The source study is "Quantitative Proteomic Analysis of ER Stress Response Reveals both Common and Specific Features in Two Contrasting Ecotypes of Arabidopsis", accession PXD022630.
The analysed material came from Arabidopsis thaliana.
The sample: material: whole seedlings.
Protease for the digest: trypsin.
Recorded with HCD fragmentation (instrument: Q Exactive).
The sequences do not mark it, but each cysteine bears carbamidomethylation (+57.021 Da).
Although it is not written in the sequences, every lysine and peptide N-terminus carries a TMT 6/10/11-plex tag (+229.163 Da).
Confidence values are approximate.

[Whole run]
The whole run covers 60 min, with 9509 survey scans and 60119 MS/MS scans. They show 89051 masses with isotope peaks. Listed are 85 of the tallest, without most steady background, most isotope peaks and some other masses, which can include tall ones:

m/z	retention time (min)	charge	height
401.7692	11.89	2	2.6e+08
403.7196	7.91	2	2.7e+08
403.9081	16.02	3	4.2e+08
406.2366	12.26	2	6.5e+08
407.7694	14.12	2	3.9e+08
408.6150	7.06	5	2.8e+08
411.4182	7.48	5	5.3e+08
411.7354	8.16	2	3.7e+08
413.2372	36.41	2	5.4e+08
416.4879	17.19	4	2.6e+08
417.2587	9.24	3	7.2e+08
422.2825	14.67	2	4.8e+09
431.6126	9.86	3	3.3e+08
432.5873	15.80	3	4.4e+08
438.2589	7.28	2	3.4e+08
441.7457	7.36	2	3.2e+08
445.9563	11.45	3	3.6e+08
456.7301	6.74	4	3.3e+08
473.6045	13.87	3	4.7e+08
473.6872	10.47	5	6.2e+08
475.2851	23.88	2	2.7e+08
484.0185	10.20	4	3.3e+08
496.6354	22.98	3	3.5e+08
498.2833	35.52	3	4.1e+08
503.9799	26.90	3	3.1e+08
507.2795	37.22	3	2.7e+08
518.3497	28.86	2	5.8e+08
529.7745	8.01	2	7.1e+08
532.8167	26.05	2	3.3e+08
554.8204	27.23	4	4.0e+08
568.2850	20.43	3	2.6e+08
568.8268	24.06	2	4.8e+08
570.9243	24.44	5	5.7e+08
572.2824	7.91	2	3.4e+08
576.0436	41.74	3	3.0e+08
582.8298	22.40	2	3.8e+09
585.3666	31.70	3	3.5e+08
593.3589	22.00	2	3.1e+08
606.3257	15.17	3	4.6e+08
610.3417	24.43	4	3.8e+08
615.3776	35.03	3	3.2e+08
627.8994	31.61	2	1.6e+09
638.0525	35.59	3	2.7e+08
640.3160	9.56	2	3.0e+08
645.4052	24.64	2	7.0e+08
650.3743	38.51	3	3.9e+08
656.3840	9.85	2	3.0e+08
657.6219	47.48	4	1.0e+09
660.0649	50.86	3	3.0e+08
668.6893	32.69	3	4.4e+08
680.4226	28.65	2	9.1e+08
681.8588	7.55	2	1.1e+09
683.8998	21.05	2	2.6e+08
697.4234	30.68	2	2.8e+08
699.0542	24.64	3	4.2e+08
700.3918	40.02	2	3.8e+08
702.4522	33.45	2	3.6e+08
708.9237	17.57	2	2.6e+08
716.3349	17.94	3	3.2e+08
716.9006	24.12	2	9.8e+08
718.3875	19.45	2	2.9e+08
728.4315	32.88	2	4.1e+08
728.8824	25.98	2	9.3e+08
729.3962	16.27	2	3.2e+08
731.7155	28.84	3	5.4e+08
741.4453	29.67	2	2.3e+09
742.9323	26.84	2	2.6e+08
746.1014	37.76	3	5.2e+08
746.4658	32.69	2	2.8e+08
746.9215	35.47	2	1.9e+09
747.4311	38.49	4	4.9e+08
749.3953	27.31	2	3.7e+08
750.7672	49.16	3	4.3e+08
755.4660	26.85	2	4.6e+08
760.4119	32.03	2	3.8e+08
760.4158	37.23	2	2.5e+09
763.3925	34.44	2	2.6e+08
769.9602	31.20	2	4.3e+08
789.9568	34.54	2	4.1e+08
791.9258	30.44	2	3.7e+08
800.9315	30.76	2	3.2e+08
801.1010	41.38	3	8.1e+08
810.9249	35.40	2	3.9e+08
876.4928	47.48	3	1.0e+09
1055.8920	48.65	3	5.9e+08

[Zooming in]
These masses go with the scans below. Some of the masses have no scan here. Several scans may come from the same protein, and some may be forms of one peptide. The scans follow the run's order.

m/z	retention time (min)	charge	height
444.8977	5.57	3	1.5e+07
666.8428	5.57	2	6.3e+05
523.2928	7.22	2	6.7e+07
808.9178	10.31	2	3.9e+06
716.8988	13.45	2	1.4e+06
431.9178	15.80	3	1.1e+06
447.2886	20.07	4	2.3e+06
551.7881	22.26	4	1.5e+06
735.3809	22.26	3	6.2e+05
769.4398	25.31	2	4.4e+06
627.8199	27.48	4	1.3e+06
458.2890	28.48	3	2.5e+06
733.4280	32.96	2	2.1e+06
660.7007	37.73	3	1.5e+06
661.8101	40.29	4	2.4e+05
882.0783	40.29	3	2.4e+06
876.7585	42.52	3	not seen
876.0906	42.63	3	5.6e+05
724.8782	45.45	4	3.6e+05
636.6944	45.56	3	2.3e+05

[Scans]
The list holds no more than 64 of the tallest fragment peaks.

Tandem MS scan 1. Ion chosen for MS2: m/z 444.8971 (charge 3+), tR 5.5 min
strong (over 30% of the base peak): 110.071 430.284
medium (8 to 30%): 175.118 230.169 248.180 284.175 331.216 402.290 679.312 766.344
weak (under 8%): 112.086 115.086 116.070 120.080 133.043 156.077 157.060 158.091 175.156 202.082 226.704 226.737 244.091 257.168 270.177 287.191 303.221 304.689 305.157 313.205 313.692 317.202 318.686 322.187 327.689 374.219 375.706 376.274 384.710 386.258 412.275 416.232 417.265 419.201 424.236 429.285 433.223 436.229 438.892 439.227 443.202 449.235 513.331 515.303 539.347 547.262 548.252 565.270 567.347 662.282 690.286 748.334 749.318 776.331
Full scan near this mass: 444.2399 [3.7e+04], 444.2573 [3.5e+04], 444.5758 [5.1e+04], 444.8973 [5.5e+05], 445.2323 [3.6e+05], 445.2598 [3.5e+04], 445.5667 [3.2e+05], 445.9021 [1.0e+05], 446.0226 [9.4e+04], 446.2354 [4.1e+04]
Call: TVHSNENFR
Probability: 0.99
Close rivals: none
Source protein: Thylakoid lumenal protein TL20.3, chloroplastic (TL20.3, Q8H1Q1)
Peak assignments:
| m/z | ion |
|---|---|
| 110.07 | imm(H) |
| 430.28 | b(2) |
| 331.22 | b(1) |
| 766.34 | y(6) |
| 230.17 | tag ion |
| 175.12 | y(1) |
| 402.29 | a(2) |
| 284.18 | b(3)^2 |
| 679.31 | y(5) |
| 120.08 | imm(F) |
| 565.27 | y(4) |
| 436.23 | y(3) |
| 158.09 | y(1)-NH3 |
| 439.23 | precursor-NH3^3 |
| 322.19 | y(2) |
| 567.35 | b(3) |
| 438.89 | precursor-H2O^3 |
| 327.69 | b(4)^2 |
| 412.28 | b(2)-H2O |
| 749.32 | y(6)-NH3 |
| 303.22 | a(1) |
| 748.33 | y(6)-H2O |
| 305.16 | y(2)-NH3 |
| 419.20 | y(3)-NH3 |
| 547.26 | y(4)-H2O |
| 112.09 | imm(R-NH3) |
| 662.28 | y(5)-NH3 |
| 375.71 | b(5)-H2O^2 |
| 539.35 | a(3) |
| 443.20 | y(7)-H2O^2 |
| 202.08 | int(SN) |
| 318.69 | b(4)-H2O^2 |
| 449.24 | b(6)^2 |
| 244.09 | int(NE) |
| 384.71 | b(5)^2 |

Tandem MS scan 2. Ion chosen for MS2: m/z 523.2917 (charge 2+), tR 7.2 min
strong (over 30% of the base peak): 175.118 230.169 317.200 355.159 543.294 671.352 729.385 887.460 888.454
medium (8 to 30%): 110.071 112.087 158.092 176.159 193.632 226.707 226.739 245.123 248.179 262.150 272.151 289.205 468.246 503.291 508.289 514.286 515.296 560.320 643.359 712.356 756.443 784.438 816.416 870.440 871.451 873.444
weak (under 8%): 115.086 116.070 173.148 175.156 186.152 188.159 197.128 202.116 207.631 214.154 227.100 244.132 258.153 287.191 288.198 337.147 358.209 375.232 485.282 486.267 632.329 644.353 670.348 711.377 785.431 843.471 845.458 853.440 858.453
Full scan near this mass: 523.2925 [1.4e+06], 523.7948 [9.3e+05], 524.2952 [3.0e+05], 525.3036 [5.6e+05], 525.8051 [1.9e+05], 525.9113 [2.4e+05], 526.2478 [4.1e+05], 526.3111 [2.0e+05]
Call: SPEQISR
Probability: 0.99
Close rivals: none
Source protein: 2-oxoglutarate dehydrogenase, mitochondrial (At3g55410, F4IWV2)
Peak assignments:
| m/z | ion |
|---|---|
| 671.35 | b(4) |
| 230.17 | tag ion |
| 175.12 | y(1) |
| 729.39 | y(6) |
| 543.29 | b(3) |
| 317.20 | b(1) |
| 355.16 | int(PEQ) |
| 289.21 | a(1) |
| 503.29 | y(4) |
| 514.29 | precursor-H2O^2 |
| 245.12 | y(2)-NH3 |
| 158.09 | y(1)-NH3 |
| 784.44 | b(5) |
| 643.36 | a(4) |
| 112.09 | imm(R-NH3) |
| 756.44 | a(5) |
| 712.36 | y(6)-NH3 |
| 515.30 | a(3) |
| 262.15 | y(2) |
| 468.25 | int(PEQI) |
| 485.28 | y(4)-H2O |
| 632.33 | y(5) |
| 486.27 | y(4)-NH3 |
| 358.21 | y(3)-NH3 |
| 227.10 | int(PE) |
| 785.43 | b(5) iso1 |
| 375.23 | y(3) |
| 644.35 | a(4) iso1 |
| 337.15 | int(PEQ-H2O) |
| 711.38 | y(6)-H2O |

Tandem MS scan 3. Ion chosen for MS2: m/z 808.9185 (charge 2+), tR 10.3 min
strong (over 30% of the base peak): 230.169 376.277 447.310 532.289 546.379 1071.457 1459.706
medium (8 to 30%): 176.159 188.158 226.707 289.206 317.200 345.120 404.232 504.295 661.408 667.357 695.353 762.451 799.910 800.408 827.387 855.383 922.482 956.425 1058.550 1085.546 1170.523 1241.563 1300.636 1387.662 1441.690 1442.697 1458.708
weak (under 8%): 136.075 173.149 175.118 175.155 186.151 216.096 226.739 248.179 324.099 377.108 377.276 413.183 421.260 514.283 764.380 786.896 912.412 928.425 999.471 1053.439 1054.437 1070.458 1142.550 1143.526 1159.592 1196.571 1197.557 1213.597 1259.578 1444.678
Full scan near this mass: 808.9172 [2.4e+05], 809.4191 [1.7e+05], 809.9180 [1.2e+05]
Call: SSQYCTDVAK
Probability: 0.99
Close rivals: none
Source protein: 2-oxoglutarate dehydrogenase, mitochondrial (At3g55410, F4IWV2)
Peak assignments:
| m/z | ion |
|---|---|
| 230.17 | tag ion |
| 1071.46 | b(7) |
| 546.38 | y(3) |
| 376.28 | y(1) |
| 532.29 | b(3) |
| 447.31 | y(2) |
| 317.20 | b(1) |
| 922.48 | y(6) |
| 1170.52 | b(8) |
| 695.35 | b(4) |
| 404.23 | b(2) |
| 800.41 | precursor-NH3^2 |
| 762.45 | y(5) |
| 1085.55 | y(7) |
| 1241.56 | b(9) |
| 667.36 | a(4) |
| 855.38 | b(5) |
| 504.30 | a(3) |
| 661.41 | y(4) |
| 1300.64 | y(9) |
| 289.21 | a(1) |
| 827.39 | a(5) |
| 799.91 | precursor-H2O^2 |
| 956.43 | b(6) |
| 1213.60 | y(8) |
| 928.43 | a(6) |
| 377.28 | y(1) iso1 |
| 514.28 | b(3)-H2O |
| 1054.44 | b(7)-NH3 |
| 1053.44 | b(7)-H2O |
| 1196.57 | y(8)-NH3 |
| 216.10 | int(SQ) |
| 136.08 | imm(Y) |
| 377.11 | int(CTD) |
| 1197.56 | y(8)-NH3 iso1 |
| 324.10 | int(YC) |

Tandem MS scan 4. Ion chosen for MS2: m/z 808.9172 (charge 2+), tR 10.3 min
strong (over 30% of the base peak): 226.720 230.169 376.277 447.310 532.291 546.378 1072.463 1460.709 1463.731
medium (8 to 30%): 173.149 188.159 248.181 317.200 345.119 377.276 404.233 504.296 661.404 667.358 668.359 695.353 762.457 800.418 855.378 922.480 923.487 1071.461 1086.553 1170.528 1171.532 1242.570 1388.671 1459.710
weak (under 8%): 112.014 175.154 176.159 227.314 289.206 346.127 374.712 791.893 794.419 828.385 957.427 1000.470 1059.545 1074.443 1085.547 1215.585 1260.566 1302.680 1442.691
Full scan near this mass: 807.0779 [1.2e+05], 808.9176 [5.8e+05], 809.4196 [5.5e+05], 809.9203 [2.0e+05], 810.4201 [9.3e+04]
Same precursor as scan 3 and at about the same time. Recurring here: that scan's b(8), y(1), y(2), y(3), y(4), y(5), y(6) and y(7).
Call: SSQYCTDVAK
Probability: 0.99
Close rivals: none
Source protein: 2-oxoglutarate dehydrogenase, mitochondrial (At3g55410, F4IWV2)
Peak assignments:
| m/z | ion |
|---|---|
| 230.17 | tag ion |
| 546.38 | y(3) |
| 376.28 | y(1) |
| 447.31 | y(2) |
| 532.29 | b(3) |
| 1071.46 | b(7) |
| 317.20 | b(1) |
| 695.35 | b(4) |
| 404.23 | b(2) |
| 762.46 | y(5) |
| 377.28 | y(1) iso1 |
| 855.38 | b(5) |
| 504.30 | a(3) |
| 667.36 | a(4) |
| 661.40 | y(4) |
| 922.48 | y(6) |
| 1170.53 | b(8) |
| 1085.55 | y(7) |
| 289.21 | a(1) |

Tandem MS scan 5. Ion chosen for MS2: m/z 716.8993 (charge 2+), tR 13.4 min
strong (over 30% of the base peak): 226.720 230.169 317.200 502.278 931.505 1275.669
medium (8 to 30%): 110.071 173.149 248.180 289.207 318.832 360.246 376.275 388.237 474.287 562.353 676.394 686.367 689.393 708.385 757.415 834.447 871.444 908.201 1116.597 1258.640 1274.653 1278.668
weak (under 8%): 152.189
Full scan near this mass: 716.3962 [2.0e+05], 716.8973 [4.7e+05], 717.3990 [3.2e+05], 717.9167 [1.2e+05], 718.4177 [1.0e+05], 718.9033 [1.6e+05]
Call: SANPSANWK
Probability: 0.99
Close rivals: none
Source protein: Exportin-2 (CAS, Q9ZPY7)
Peak assignments:
| m/z | ion |
|---|---|
| 230.17 | tag ion |
| 502.28 | b(3) |
| 931.51 | y(6) |
| 317.20 | b(1) |
| 376.28 | y(1) |
| 562.35 | y(2) |
| 388.24 | b(2) |
| 871.44 | b(7) |
| 676.39 | y(3) |
| 474.29 | a(3) |
| 289.21 | a(1) |
| 708.39 | precursor-NH3^2 |
| 360.25 | a(2) |
| 686.37 | b(5) |
| 834.45 | y(5) |
| 757.42 | b(6) |
| 1116.60 | y(8) |

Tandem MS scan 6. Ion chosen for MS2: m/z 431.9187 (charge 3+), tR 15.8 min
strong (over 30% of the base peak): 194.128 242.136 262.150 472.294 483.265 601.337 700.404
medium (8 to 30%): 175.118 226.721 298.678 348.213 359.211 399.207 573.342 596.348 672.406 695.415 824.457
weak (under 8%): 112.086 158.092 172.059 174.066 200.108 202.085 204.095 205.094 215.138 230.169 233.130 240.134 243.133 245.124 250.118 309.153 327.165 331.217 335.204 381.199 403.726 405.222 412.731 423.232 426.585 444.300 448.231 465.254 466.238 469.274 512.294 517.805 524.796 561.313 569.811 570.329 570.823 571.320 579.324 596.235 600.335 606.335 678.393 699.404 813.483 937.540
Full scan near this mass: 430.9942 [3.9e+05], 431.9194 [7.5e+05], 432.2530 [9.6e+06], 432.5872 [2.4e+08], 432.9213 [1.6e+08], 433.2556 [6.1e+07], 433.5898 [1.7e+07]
Call: unknown

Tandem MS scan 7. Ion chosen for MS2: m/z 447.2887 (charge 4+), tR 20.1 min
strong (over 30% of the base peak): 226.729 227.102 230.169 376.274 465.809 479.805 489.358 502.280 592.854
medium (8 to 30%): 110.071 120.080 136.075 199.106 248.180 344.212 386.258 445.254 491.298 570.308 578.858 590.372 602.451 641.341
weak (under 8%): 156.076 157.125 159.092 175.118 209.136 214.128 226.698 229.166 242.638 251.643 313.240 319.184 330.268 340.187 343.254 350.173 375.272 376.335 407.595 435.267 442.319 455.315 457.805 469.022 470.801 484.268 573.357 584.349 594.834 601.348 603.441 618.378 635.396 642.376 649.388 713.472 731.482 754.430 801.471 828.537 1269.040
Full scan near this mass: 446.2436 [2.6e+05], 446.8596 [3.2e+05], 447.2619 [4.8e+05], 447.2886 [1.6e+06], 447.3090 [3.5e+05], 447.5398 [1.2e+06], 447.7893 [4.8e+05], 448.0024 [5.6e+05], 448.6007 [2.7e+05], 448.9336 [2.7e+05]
Call: NTGVKPEILK
Probability: 0.99
Close rivals: none
Source protein: 2-oxoglutarate dehydrogenase, mitochondrial (At3g55410, F4IWV2)
Peak assignments:
| m/z | ion |
|---|---|
| 230.17 | tag ion |
| 376.27 | y(1) |
| 479.81 | b(5)^2 |
| 489.36 | y(2) |
| 592.85 | b(7)^2 |
| 502.28 | b(3) |
| 227.10 | int(PE) |
| 199.11 | int(PE-CO) |
| 344.21 | b(1) |
| 445.25 | b(2) |
| 601.35 | b(4) |
| 731.48 | y(4) |
| 584.35 | int(KPE) |
| 455.32 | int(KP) |
| 828.54 | y(5) |
| 573.36 | a(4) |
| 713.47 | y(4)-H2O |
| 649.39 | b(8)^2 |
| 340.19 | int(PEI) |
| 470.80 | b(5)-H2O^2 |
| 484.27 | b(3)-H2O |

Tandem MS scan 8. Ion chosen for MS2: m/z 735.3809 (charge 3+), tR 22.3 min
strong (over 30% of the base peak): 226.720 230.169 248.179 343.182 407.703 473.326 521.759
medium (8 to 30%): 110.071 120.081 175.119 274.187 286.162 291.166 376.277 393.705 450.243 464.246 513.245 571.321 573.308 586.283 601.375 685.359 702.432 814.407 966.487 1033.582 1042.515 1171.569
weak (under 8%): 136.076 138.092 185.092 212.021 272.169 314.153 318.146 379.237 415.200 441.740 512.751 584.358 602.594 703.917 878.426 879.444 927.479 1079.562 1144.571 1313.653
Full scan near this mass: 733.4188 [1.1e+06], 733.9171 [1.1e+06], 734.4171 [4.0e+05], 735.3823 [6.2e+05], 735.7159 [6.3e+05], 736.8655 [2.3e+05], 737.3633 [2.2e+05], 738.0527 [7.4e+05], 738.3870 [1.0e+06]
Call: FGHNEIDEPSFTQPK
Probability: 0.99
Close rivals: none
Source protein: 2-oxoglutarate dehydrogenase, mitochondrial (At3g55410, F4IWV2)
Peak assignments:
| m/z | ion |
|---|---|
| 473.33 | y(2) |
| 407.70 | b(5)^2 |
| 230.17 | tag ion |
| 343.18 | b(4)^2 |
| 521.76 | b(7)^2 |
| 376.28 | y(1) |
| 1042.52 | b(7) |
| 573.31 | y(8)-NH3^2 |
| 1171.57 | b(8) |
| 571.32 | b(3) |
| 286.16 | b(3)^2 |
| 120.08 | imm(F) |
| 814.41 | b(5) |
| 110.07 | imm(H) |
| 702.43 | y(4) |
| 513.25 | b(7)-NH3^2 |
| 601.38 | y(3) |
| 464.25 | b(6)^2 |
| 1033.58 | y(7) |
| 586.28 | b(8)^2 |
| 685.36 | b(4) |
| 185.09 | int(PS) |
| 512.75 | b(7)-H2O^2 |
| 927.48 | b(6) |
| 584.36 | y(3)-NH3 |

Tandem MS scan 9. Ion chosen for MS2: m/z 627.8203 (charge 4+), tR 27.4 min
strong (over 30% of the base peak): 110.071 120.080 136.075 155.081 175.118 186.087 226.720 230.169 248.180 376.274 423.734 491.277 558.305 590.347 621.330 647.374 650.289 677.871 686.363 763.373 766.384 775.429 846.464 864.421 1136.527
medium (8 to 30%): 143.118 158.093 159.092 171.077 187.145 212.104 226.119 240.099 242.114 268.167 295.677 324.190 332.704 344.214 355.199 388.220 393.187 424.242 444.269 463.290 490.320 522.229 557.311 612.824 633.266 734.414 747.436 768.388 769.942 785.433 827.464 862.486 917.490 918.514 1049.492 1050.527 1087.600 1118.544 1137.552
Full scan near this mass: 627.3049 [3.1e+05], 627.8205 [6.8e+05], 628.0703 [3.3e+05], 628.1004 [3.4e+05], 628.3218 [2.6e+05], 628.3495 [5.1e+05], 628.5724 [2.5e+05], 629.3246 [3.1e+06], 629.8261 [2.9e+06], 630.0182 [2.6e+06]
Call: NFVGQAATSPGISGQTIQESMR
Probability: 0.99
Close rivals: none
Source protein: 2-oxoglutarate dehydrogenase, mitochondrial (At3g55410, F4IWV2)
Peak assignments:
| m/z | ion |
|---|---|
| 491.28 | b(2) |
| 590.35 | b(3) |
| 775.43 | b(5) |
| 650.29 | y(5) |
| 230.17 | tag ion |
| 155.08 | int(PG) |
| 186.09 | int(GQ) |
| 175.12 | y(1) |
| 647.37 | b(4) |
| 864.42 | y(7) |
| 1136.53 | y(10) |
| 846.46 | b(6) |
| 120.08 | imm(F) |
| 763.37 | y(6) |
| 522.23 | y(4) |
| 393.19 | y(3) |
| 917.49 | b(7) |
| 242.11 | int(SPG) |
| 1049.49 | y(9) |
| 633.27 | y(5)-NH3 |
| 268.17 | int(PGI) |
| 344.21 | b(1) |
| 158.09 | y(1)-NH3 |
| 747.44 | a(5) |
| 355.20 | int(SPGI) |
| 1118.54 | y(10)-H2O |
| 463.29 | a(2) |

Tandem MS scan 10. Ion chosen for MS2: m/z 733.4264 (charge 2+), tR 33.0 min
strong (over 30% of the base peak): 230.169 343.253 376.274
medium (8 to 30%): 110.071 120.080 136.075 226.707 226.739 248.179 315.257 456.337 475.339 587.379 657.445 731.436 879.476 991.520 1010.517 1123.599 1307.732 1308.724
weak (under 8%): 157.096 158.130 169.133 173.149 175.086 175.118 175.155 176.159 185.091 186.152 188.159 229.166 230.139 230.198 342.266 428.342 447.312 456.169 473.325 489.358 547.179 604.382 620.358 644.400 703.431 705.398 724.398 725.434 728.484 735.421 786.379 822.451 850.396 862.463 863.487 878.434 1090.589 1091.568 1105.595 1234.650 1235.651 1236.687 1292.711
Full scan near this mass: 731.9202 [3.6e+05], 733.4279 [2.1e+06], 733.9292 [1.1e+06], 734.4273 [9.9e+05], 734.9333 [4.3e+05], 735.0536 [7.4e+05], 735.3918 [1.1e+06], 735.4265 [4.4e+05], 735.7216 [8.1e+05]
Call: LIMGSMEVK
Probability: 0.99
Close rivals: none
Source protein: Exportin-2 (CAS, Q9ZPY7)
Peak assignments:
| m/z | ion |
|---|---|
| 230.17 | tag ion |
| 343.25 | b(1) |
| 376.27 | y(1) |
| 456.34 | b(2) |
| 315.26 | a(1) |
| 1010.52 | y(7) |
| 1123.60 | y(8) |
| 879.48 | y(6) |
| 991.52 | b(7) |
| 475.34 | y(2) |
| 587.38 | b(3) |
| 731.44 | b(5) |
| 735.42 | y(4) |
| 604.38 | y(3) |
| 1090.59 | b(8) |
| 822.45 | y(5) |
| 644.40 | b(4) |
| 428.34 | a(2) |
| 862.46 | b(6) |
| 703.43 | a(5) |
| 1105.60 | y(8)-H2O |

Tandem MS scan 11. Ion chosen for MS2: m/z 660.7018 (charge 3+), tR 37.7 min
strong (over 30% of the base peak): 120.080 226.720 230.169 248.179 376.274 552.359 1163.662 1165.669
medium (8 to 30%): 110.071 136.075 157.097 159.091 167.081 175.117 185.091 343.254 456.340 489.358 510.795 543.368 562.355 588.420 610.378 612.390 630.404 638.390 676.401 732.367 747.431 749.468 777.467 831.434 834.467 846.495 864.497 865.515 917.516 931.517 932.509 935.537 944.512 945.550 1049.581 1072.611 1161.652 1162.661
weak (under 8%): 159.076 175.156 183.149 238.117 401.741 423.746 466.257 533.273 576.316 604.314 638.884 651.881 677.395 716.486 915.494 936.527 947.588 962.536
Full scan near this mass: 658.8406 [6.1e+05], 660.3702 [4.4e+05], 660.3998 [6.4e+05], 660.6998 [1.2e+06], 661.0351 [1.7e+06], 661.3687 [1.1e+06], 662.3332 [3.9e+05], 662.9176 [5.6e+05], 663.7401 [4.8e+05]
Against scan 5, the neutral mass is about 547.30 Da heavier. The peaks in common include scan 5's y(1), y(2), y(3) and y(6). Shifted by that mass: that scan's b(1) to 864.50 (b(6) here), b(2) to 935.54 (b(7) here), b(3) to 1049.58 (b(8) here).
Call: LLSSFSANPSANWK
Probability: 0.99
Close rivals: none
Source protein: Exportin-2 (CAS, Q9ZPY7)
Peak assignments:
| m/z | ion |
|---|---|
| 230.17 | tag ion |
| 376.27 | y(1) |
| 120.08 | imm(F) |
| 630.40 | b(4) |
| 864.50 | b(6) |
| 562.36 | y(2) |
| 676.40 | y(3) |
| 543.37 | b(3) |
| 747.43 | y(4) |
| 1049.58 | b(8) |
| 931.52 | y(6) |
| 777.47 | b(5) |
| 935.54 | b(7) |
| 846.50 | b(6)-H2O |
| 343.25 | b(1) |
| 834.47 | y(5) |
| 612.39 | b(4)-H2O |
| 749.47 | a(5) |
| 932.51 | y(6) iso1 |
| 865.52 | b(6) iso1 |
| 917.52 | b(7)-H2O |
| 159.09 | imm(W) |
| 456.34 | b(2) |
| 677.40 | y(3) iso1 |
| 466.26 | y(6)^2 |
| 936.53 | b(7) iso1 |

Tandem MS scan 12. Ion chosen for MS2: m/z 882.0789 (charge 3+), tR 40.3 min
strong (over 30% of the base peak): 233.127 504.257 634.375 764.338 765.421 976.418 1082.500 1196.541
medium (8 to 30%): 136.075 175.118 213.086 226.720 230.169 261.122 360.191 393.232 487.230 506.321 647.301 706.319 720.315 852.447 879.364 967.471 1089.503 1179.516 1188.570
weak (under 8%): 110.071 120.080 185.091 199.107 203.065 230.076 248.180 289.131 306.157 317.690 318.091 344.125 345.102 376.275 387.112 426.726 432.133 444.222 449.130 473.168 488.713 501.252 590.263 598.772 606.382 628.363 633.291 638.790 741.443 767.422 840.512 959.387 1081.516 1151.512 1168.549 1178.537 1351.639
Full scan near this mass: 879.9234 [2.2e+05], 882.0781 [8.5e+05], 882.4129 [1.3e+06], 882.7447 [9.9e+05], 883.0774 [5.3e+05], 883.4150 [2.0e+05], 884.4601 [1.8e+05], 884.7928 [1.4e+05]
Call: YLQMSDDNPYVIPDMEPTMR
Probability: 0.99
Close rivals: none
Source protein: 2-oxoglutarate dehydrogenase, mitochondrial (At3g55410, F4IWV2)
Peak assignments:
| m/z | ion |
|---|---|
| 976.42 | y(8) |
| 1196.54 | b(8) |
| 634.38 | b(3) |
| 764.34 | y(6) |
| 504.26 | y(4) |
| 1082.50 | b(7) |
| 233.13 | int(PY-CO) |
| 765.42 | b(4) |
| 1089.50 | y(9) |
| 261.12 | int(PY) |
| 1188.57 | y(10) |
| 230.17 | tag ion |
| 506.32 | b(2) |
| 175.12 | y(1) |
| 852.45 | b(5) |
| 487.23 | y(4)-NH3 |
| 879.36 | y(7) |
| 1179.52 | b(8)-NH3 |
| 213.09 | int(PD) |
| 967.47 | b(6) |
| 393.23 | b(1) |
| 360.19 | int(PYV) |
| 136.08 | imm(Y) |
| 473.17 | int(PDME) |
| 1168.55 | a(8) |
| 488.71 | y(8)^2 |
| 432.13 | int(SDDN) |
| 1178.54 | b(8)-H2O |
| 185.09 | int(PD-CO) |
| 959.39 | y(8)-NH3 |
| 344.13 | int(PDM) |
| 318.09 | int(SDD) |
| 203.07 | int(SD) |
| 345.10 | int(DDN) |
| 199.11 | int(PT) |
| 1351.64 | y(11) |
| 230.08 | int(DN) |
| 606.38 | a(3) |
| 449.13 | int(MSDD) |
| 289.13 | y(2)-NH3 |
| 306.16 | y(2) |

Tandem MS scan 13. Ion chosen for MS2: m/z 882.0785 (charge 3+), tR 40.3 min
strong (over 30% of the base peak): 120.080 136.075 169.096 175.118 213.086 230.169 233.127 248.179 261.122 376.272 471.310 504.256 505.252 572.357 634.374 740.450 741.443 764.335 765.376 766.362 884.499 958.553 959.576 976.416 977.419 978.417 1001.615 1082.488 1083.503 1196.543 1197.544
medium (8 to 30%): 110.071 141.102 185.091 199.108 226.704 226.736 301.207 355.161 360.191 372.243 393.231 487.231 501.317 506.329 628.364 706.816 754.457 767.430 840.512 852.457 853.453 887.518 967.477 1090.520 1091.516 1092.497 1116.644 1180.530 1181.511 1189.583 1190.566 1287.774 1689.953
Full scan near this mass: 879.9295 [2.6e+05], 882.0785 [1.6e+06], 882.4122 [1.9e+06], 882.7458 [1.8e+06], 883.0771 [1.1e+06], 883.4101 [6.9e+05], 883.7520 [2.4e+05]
Same precursor as scan 12 and at about the same time. The peaks in common include scan 12's b(5), b(6), b(7), b(8), y(1), y(4), y(6) and y(8).
Call: YLQMSDDNPYVIPDMEPTMR
Probability: 0.99
Close rivals: none
Source protein: 2-oxoglutarate dehydrogenase, mitochondrial (At3g55410, F4IWV2)
Peak assignments:
| m/z | ion |
|---|---|
| 230.17 | tag ion |
| 634.37 | b(3) |
| 976.42 | y(8) |
| 1196.54 | b(8) |
| 504.26 | y(4) |
| 175.12 | y(1) |
| 136.08 | imm(Y) |
| 764.34 | y(6) |
| 1082.49 | b(7) |
| 505.25 | y(4) iso1 |
| 393.23 | b(1) |
| 967.48 | b(6) |
| 853.45 | b(5) iso1 |
| 852.46 | b(5) |
| 360.19 | int(PYV) |
| 487.23 | y(4)-NH3 |

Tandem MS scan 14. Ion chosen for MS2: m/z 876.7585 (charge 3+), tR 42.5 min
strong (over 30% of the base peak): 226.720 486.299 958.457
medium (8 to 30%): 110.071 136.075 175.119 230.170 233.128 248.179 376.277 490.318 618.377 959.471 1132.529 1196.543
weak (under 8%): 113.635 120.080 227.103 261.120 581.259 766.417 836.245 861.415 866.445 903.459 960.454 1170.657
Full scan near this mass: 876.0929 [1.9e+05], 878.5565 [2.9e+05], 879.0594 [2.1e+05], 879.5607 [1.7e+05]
Call: FLQM[+15.9949]SDDNPYVIPEMDPTLR as its M+2 isotope
Probability: 0.90
Close rivals: none
Source protein: a variant or close relative of 2-oxoglutarate dehydrogenase, mitochondrial (At3g55410, F4IWV2)
Peak assignments:
| m/z | ion |
|---|---|
| 486.30 | y(4) |
| 958.46 | y(8) |
| 230.17 | tag ion |
| 1196.54 | b(8) |
| 959.47 | y(8) iso1 |
| 618.38 | b(3) |
| 1132.53 | b(8)-CH4SO |
| 175.12 | y(1) |
| 490.32 | b(2) |
| 136.08 | imm(Y) |
| 120.08 | imm(F) |
| 861.42 | y(7) |

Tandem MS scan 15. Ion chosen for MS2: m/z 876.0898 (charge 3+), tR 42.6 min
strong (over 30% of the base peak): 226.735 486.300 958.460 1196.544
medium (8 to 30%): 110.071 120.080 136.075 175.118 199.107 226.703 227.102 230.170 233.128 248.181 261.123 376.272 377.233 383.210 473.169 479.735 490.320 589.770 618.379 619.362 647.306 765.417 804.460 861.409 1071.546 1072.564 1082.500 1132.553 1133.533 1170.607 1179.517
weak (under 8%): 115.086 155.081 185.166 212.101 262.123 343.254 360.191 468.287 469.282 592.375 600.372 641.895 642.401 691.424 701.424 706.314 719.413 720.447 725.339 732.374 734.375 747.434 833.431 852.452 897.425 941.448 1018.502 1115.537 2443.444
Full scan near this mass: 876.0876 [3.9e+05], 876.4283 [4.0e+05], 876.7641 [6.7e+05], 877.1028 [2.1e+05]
Call: FLQM[+15.9949]SDDNPYVIPEMDPTLR
Probability: 0.99
Close rivals: none
Source protein: a variant or close relative of 2-oxoglutarate dehydrogenase, mitochondrial (At3g55410, F4IWV2)
Peak assignments:
| m/z | ion |
|---|---|
| 486.30 | y(4) |
| 958.46 | y(8) |
| 1196.54 | b(8) |
| 233.13 | int(PY-CO) |
| 618.38 | b(3) |
| 230.17 | tag ion |
| 765.42 | b(4) |
| 1132.55 | b(8)-CH4SO |
| 175.12 | y(1) |
| 120.08 | imm(F) |
| 227.10 | int(PE) |
| 136.08 | imm(Y) |
| 1071.55 | y(9) |
| 261.12 | int(PY) |
| 490.32 | b(2) |
| 1082.50 | b(7) |
| 473.17 | int(PEMD) |
| 199.11 | int(PT) |
| 861.41 | y(7) |
| 1170.61 | y(10) |
| 1179.52 | b(8)-NH3 |
| 1072.56 | y(9) iso1 |
| 377.23 | b(1) |
| 479.74 | y(8)^2 |
| 732.37 | y(6) |
| 600.37 | b(3)-H2O |
| 360.19 | int(PYV) |
| 1018.50 | b(7)-CH4SO |
| 468.29 | y(4)-H2O |
| 852.45 | b(5) |
| 469.28 | y(4)-NH3 |
| 701.42 | b(4)-CH4SO |
| 941.45 | y(8)-NH3 |
| 212.10 | int(NP) |
| 262.12 | int(PY) iso1 |

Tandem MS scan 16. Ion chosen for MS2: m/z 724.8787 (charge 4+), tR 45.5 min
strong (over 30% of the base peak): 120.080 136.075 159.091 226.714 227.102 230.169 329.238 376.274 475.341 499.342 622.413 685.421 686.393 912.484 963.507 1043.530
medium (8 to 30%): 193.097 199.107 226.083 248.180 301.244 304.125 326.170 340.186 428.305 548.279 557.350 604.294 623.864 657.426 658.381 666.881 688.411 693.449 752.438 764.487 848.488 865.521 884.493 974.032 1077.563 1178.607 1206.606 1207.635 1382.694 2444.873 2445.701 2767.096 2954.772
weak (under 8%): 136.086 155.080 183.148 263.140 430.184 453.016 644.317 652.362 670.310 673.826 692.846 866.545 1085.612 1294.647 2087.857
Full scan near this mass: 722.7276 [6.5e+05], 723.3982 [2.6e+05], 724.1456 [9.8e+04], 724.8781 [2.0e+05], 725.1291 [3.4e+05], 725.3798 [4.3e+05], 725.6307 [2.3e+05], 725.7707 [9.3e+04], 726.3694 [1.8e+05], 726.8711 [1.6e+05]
Call: VLDEPEMPEISENVGYTAAFVK
Probability: 0.99
Close rivals: none
Source protein: Exportin-2 (CAS, Q9ZPY7)
Peak assignments:
| m/z | ion |
|---|---|
| 376.27 | y(1) |
| 912.48 | b(6) |
| 136.08 | imm(Y) |
| 686.39 | b(4) |
| 120.08 | imm(F) |
| 475.34 | y(2) |
| 227.10 | int(EP) |
| 230.17 | tag ion |
| 622.41 | y(3) |
| 1043.53 | b(7) |
| 329.24 | b(1) |
| 693.45 | y(4) |
| 557.35 | b(3) |
| 764.49 | y(5) |
| 199.11 | int(EP-CO) |
| 865.52 | y(6) |
| 301.24 | a(1) |
| 884.49 | a(6) |
| 340.19 | int(PEI) |
| 1382.69 | b(10) |
| 1085.61 | y(8) |
| 670.31 | int(PEISEN) |

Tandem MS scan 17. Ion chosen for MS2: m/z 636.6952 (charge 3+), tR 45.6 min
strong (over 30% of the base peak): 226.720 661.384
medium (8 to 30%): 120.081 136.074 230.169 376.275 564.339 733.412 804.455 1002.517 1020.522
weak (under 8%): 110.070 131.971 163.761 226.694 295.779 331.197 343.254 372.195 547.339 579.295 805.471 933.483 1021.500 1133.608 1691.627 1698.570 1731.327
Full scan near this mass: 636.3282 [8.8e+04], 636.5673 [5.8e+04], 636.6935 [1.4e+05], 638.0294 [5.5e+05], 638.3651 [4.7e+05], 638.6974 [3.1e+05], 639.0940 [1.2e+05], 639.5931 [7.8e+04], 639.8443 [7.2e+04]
Call: FGLEGAESLIPGMK as its M+1 isotope
Probability: 0.99
Close rivals: none
Source protein: a variant or close relative of 2-oxoglutarate dehydrogenase, mitochondrial (At3g55410, F4IWV2)
Peak assignments:
| m/z | ion |
|---|---|
| 661.38 | y(4) |
| 230.17 | tag ion |
| 376.28 | y(1) |
| 120.08 | imm(F) |
| 733.41 | b(5) |
| 564.34 | y(3) |
| 804.46 | b(6) |
| 1020.52 | b(8) |
| 1002.52 | b(8)-H2O |
| 933.48 | b(7) |
| 331.20 | y(4)^2 |
| 805.47 | b(6) iso1 |
| 547.34 | b(3) |
| 1133.61 | b(9) |

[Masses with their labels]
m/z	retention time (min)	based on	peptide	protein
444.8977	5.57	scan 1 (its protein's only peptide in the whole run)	TVHSNENFR	TL20.3 (rests on one peptide)
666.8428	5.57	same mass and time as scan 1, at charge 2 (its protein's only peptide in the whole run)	TVHSNENFR	TL20.3 (rests on one peptide)
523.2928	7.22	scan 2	SPEQISR	2-oxoglutarate dehydrogenase, mitochondrial (F4IWV2)
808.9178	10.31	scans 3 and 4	SSQYCTDVAK	2-oxoglutarate dehydrogenase, mitochondrial (F4IWV2)
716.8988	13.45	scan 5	SANPSANWK	CAS
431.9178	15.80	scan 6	unlabelled	-
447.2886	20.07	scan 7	NTGVKPEILK	2-oxoglutarate dehydrogenase, mitochondrial (F4IWV2)
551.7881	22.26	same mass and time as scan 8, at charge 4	FGHNEIDEPSFTQPK	2-oxoglutarate dehydrogenase, mitochondrial (F4IWV2)
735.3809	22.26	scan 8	FGHNEIDEPSFTQPK	2-oxoglutarate dehydrogenase, mitochondrial (F4IWV2)
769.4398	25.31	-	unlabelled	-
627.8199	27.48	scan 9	NFVGQAATSPGISGQTIQESMR	2-oxoglutarate dehydrogenase, mitochondrial (F4IWV2)
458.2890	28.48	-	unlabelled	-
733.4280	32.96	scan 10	LIMGSMEVK	CAS
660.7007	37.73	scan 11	LLSSFSANPSANWK	CAS
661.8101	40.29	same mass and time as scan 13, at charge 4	YLQMSDDNPYVIPDMEPTMR	2-oxoglutarate dehydrogenase, mitochondrial (F4IWV2)
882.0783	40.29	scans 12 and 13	YLQMSDDNPYVIPDMEPTMR	2-oxoglutarate dehydrogenase, mitochondrial (F4IWV2)
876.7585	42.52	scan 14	FLQM[+15.9949]SDDNPYVIPEMDPTLR as its M+2 isotope	a variant or close relative of 2-oxoglutarate dehydrogenase, mitochondrial (F4IWV2)
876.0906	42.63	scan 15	FLQM[+15.9949]SDDNPYVIPEMDPTLR	a variant or close relative of 2-oxoglutarate dehydrogenase, mitochondrial (F4IWV2)
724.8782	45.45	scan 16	VLDEPEMPEISENVGYTAAFVK	CAS
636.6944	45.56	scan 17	FGLEGAESLIPGMK as its M+1 isotope	a variant or close relative of 2-oxoglutarate dehydrogenase, mitochondrial (F4IWV2)

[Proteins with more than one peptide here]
- Scans 2, 3, 4, 7, 8, 9, 12, 13, 14, 15 and 17: 8 peptides of 2-oxoglutarate dehydrogenase, mitochondrial (At3g55410, F4IWV2) or of its close relatives.
- Scans 5, 10, 11 and 16: 4 peptides of Exportin-2 (CAS, Q9ZPY7). These scans cover residues 419-432, 834-842 and 886-907 of its 972 residues.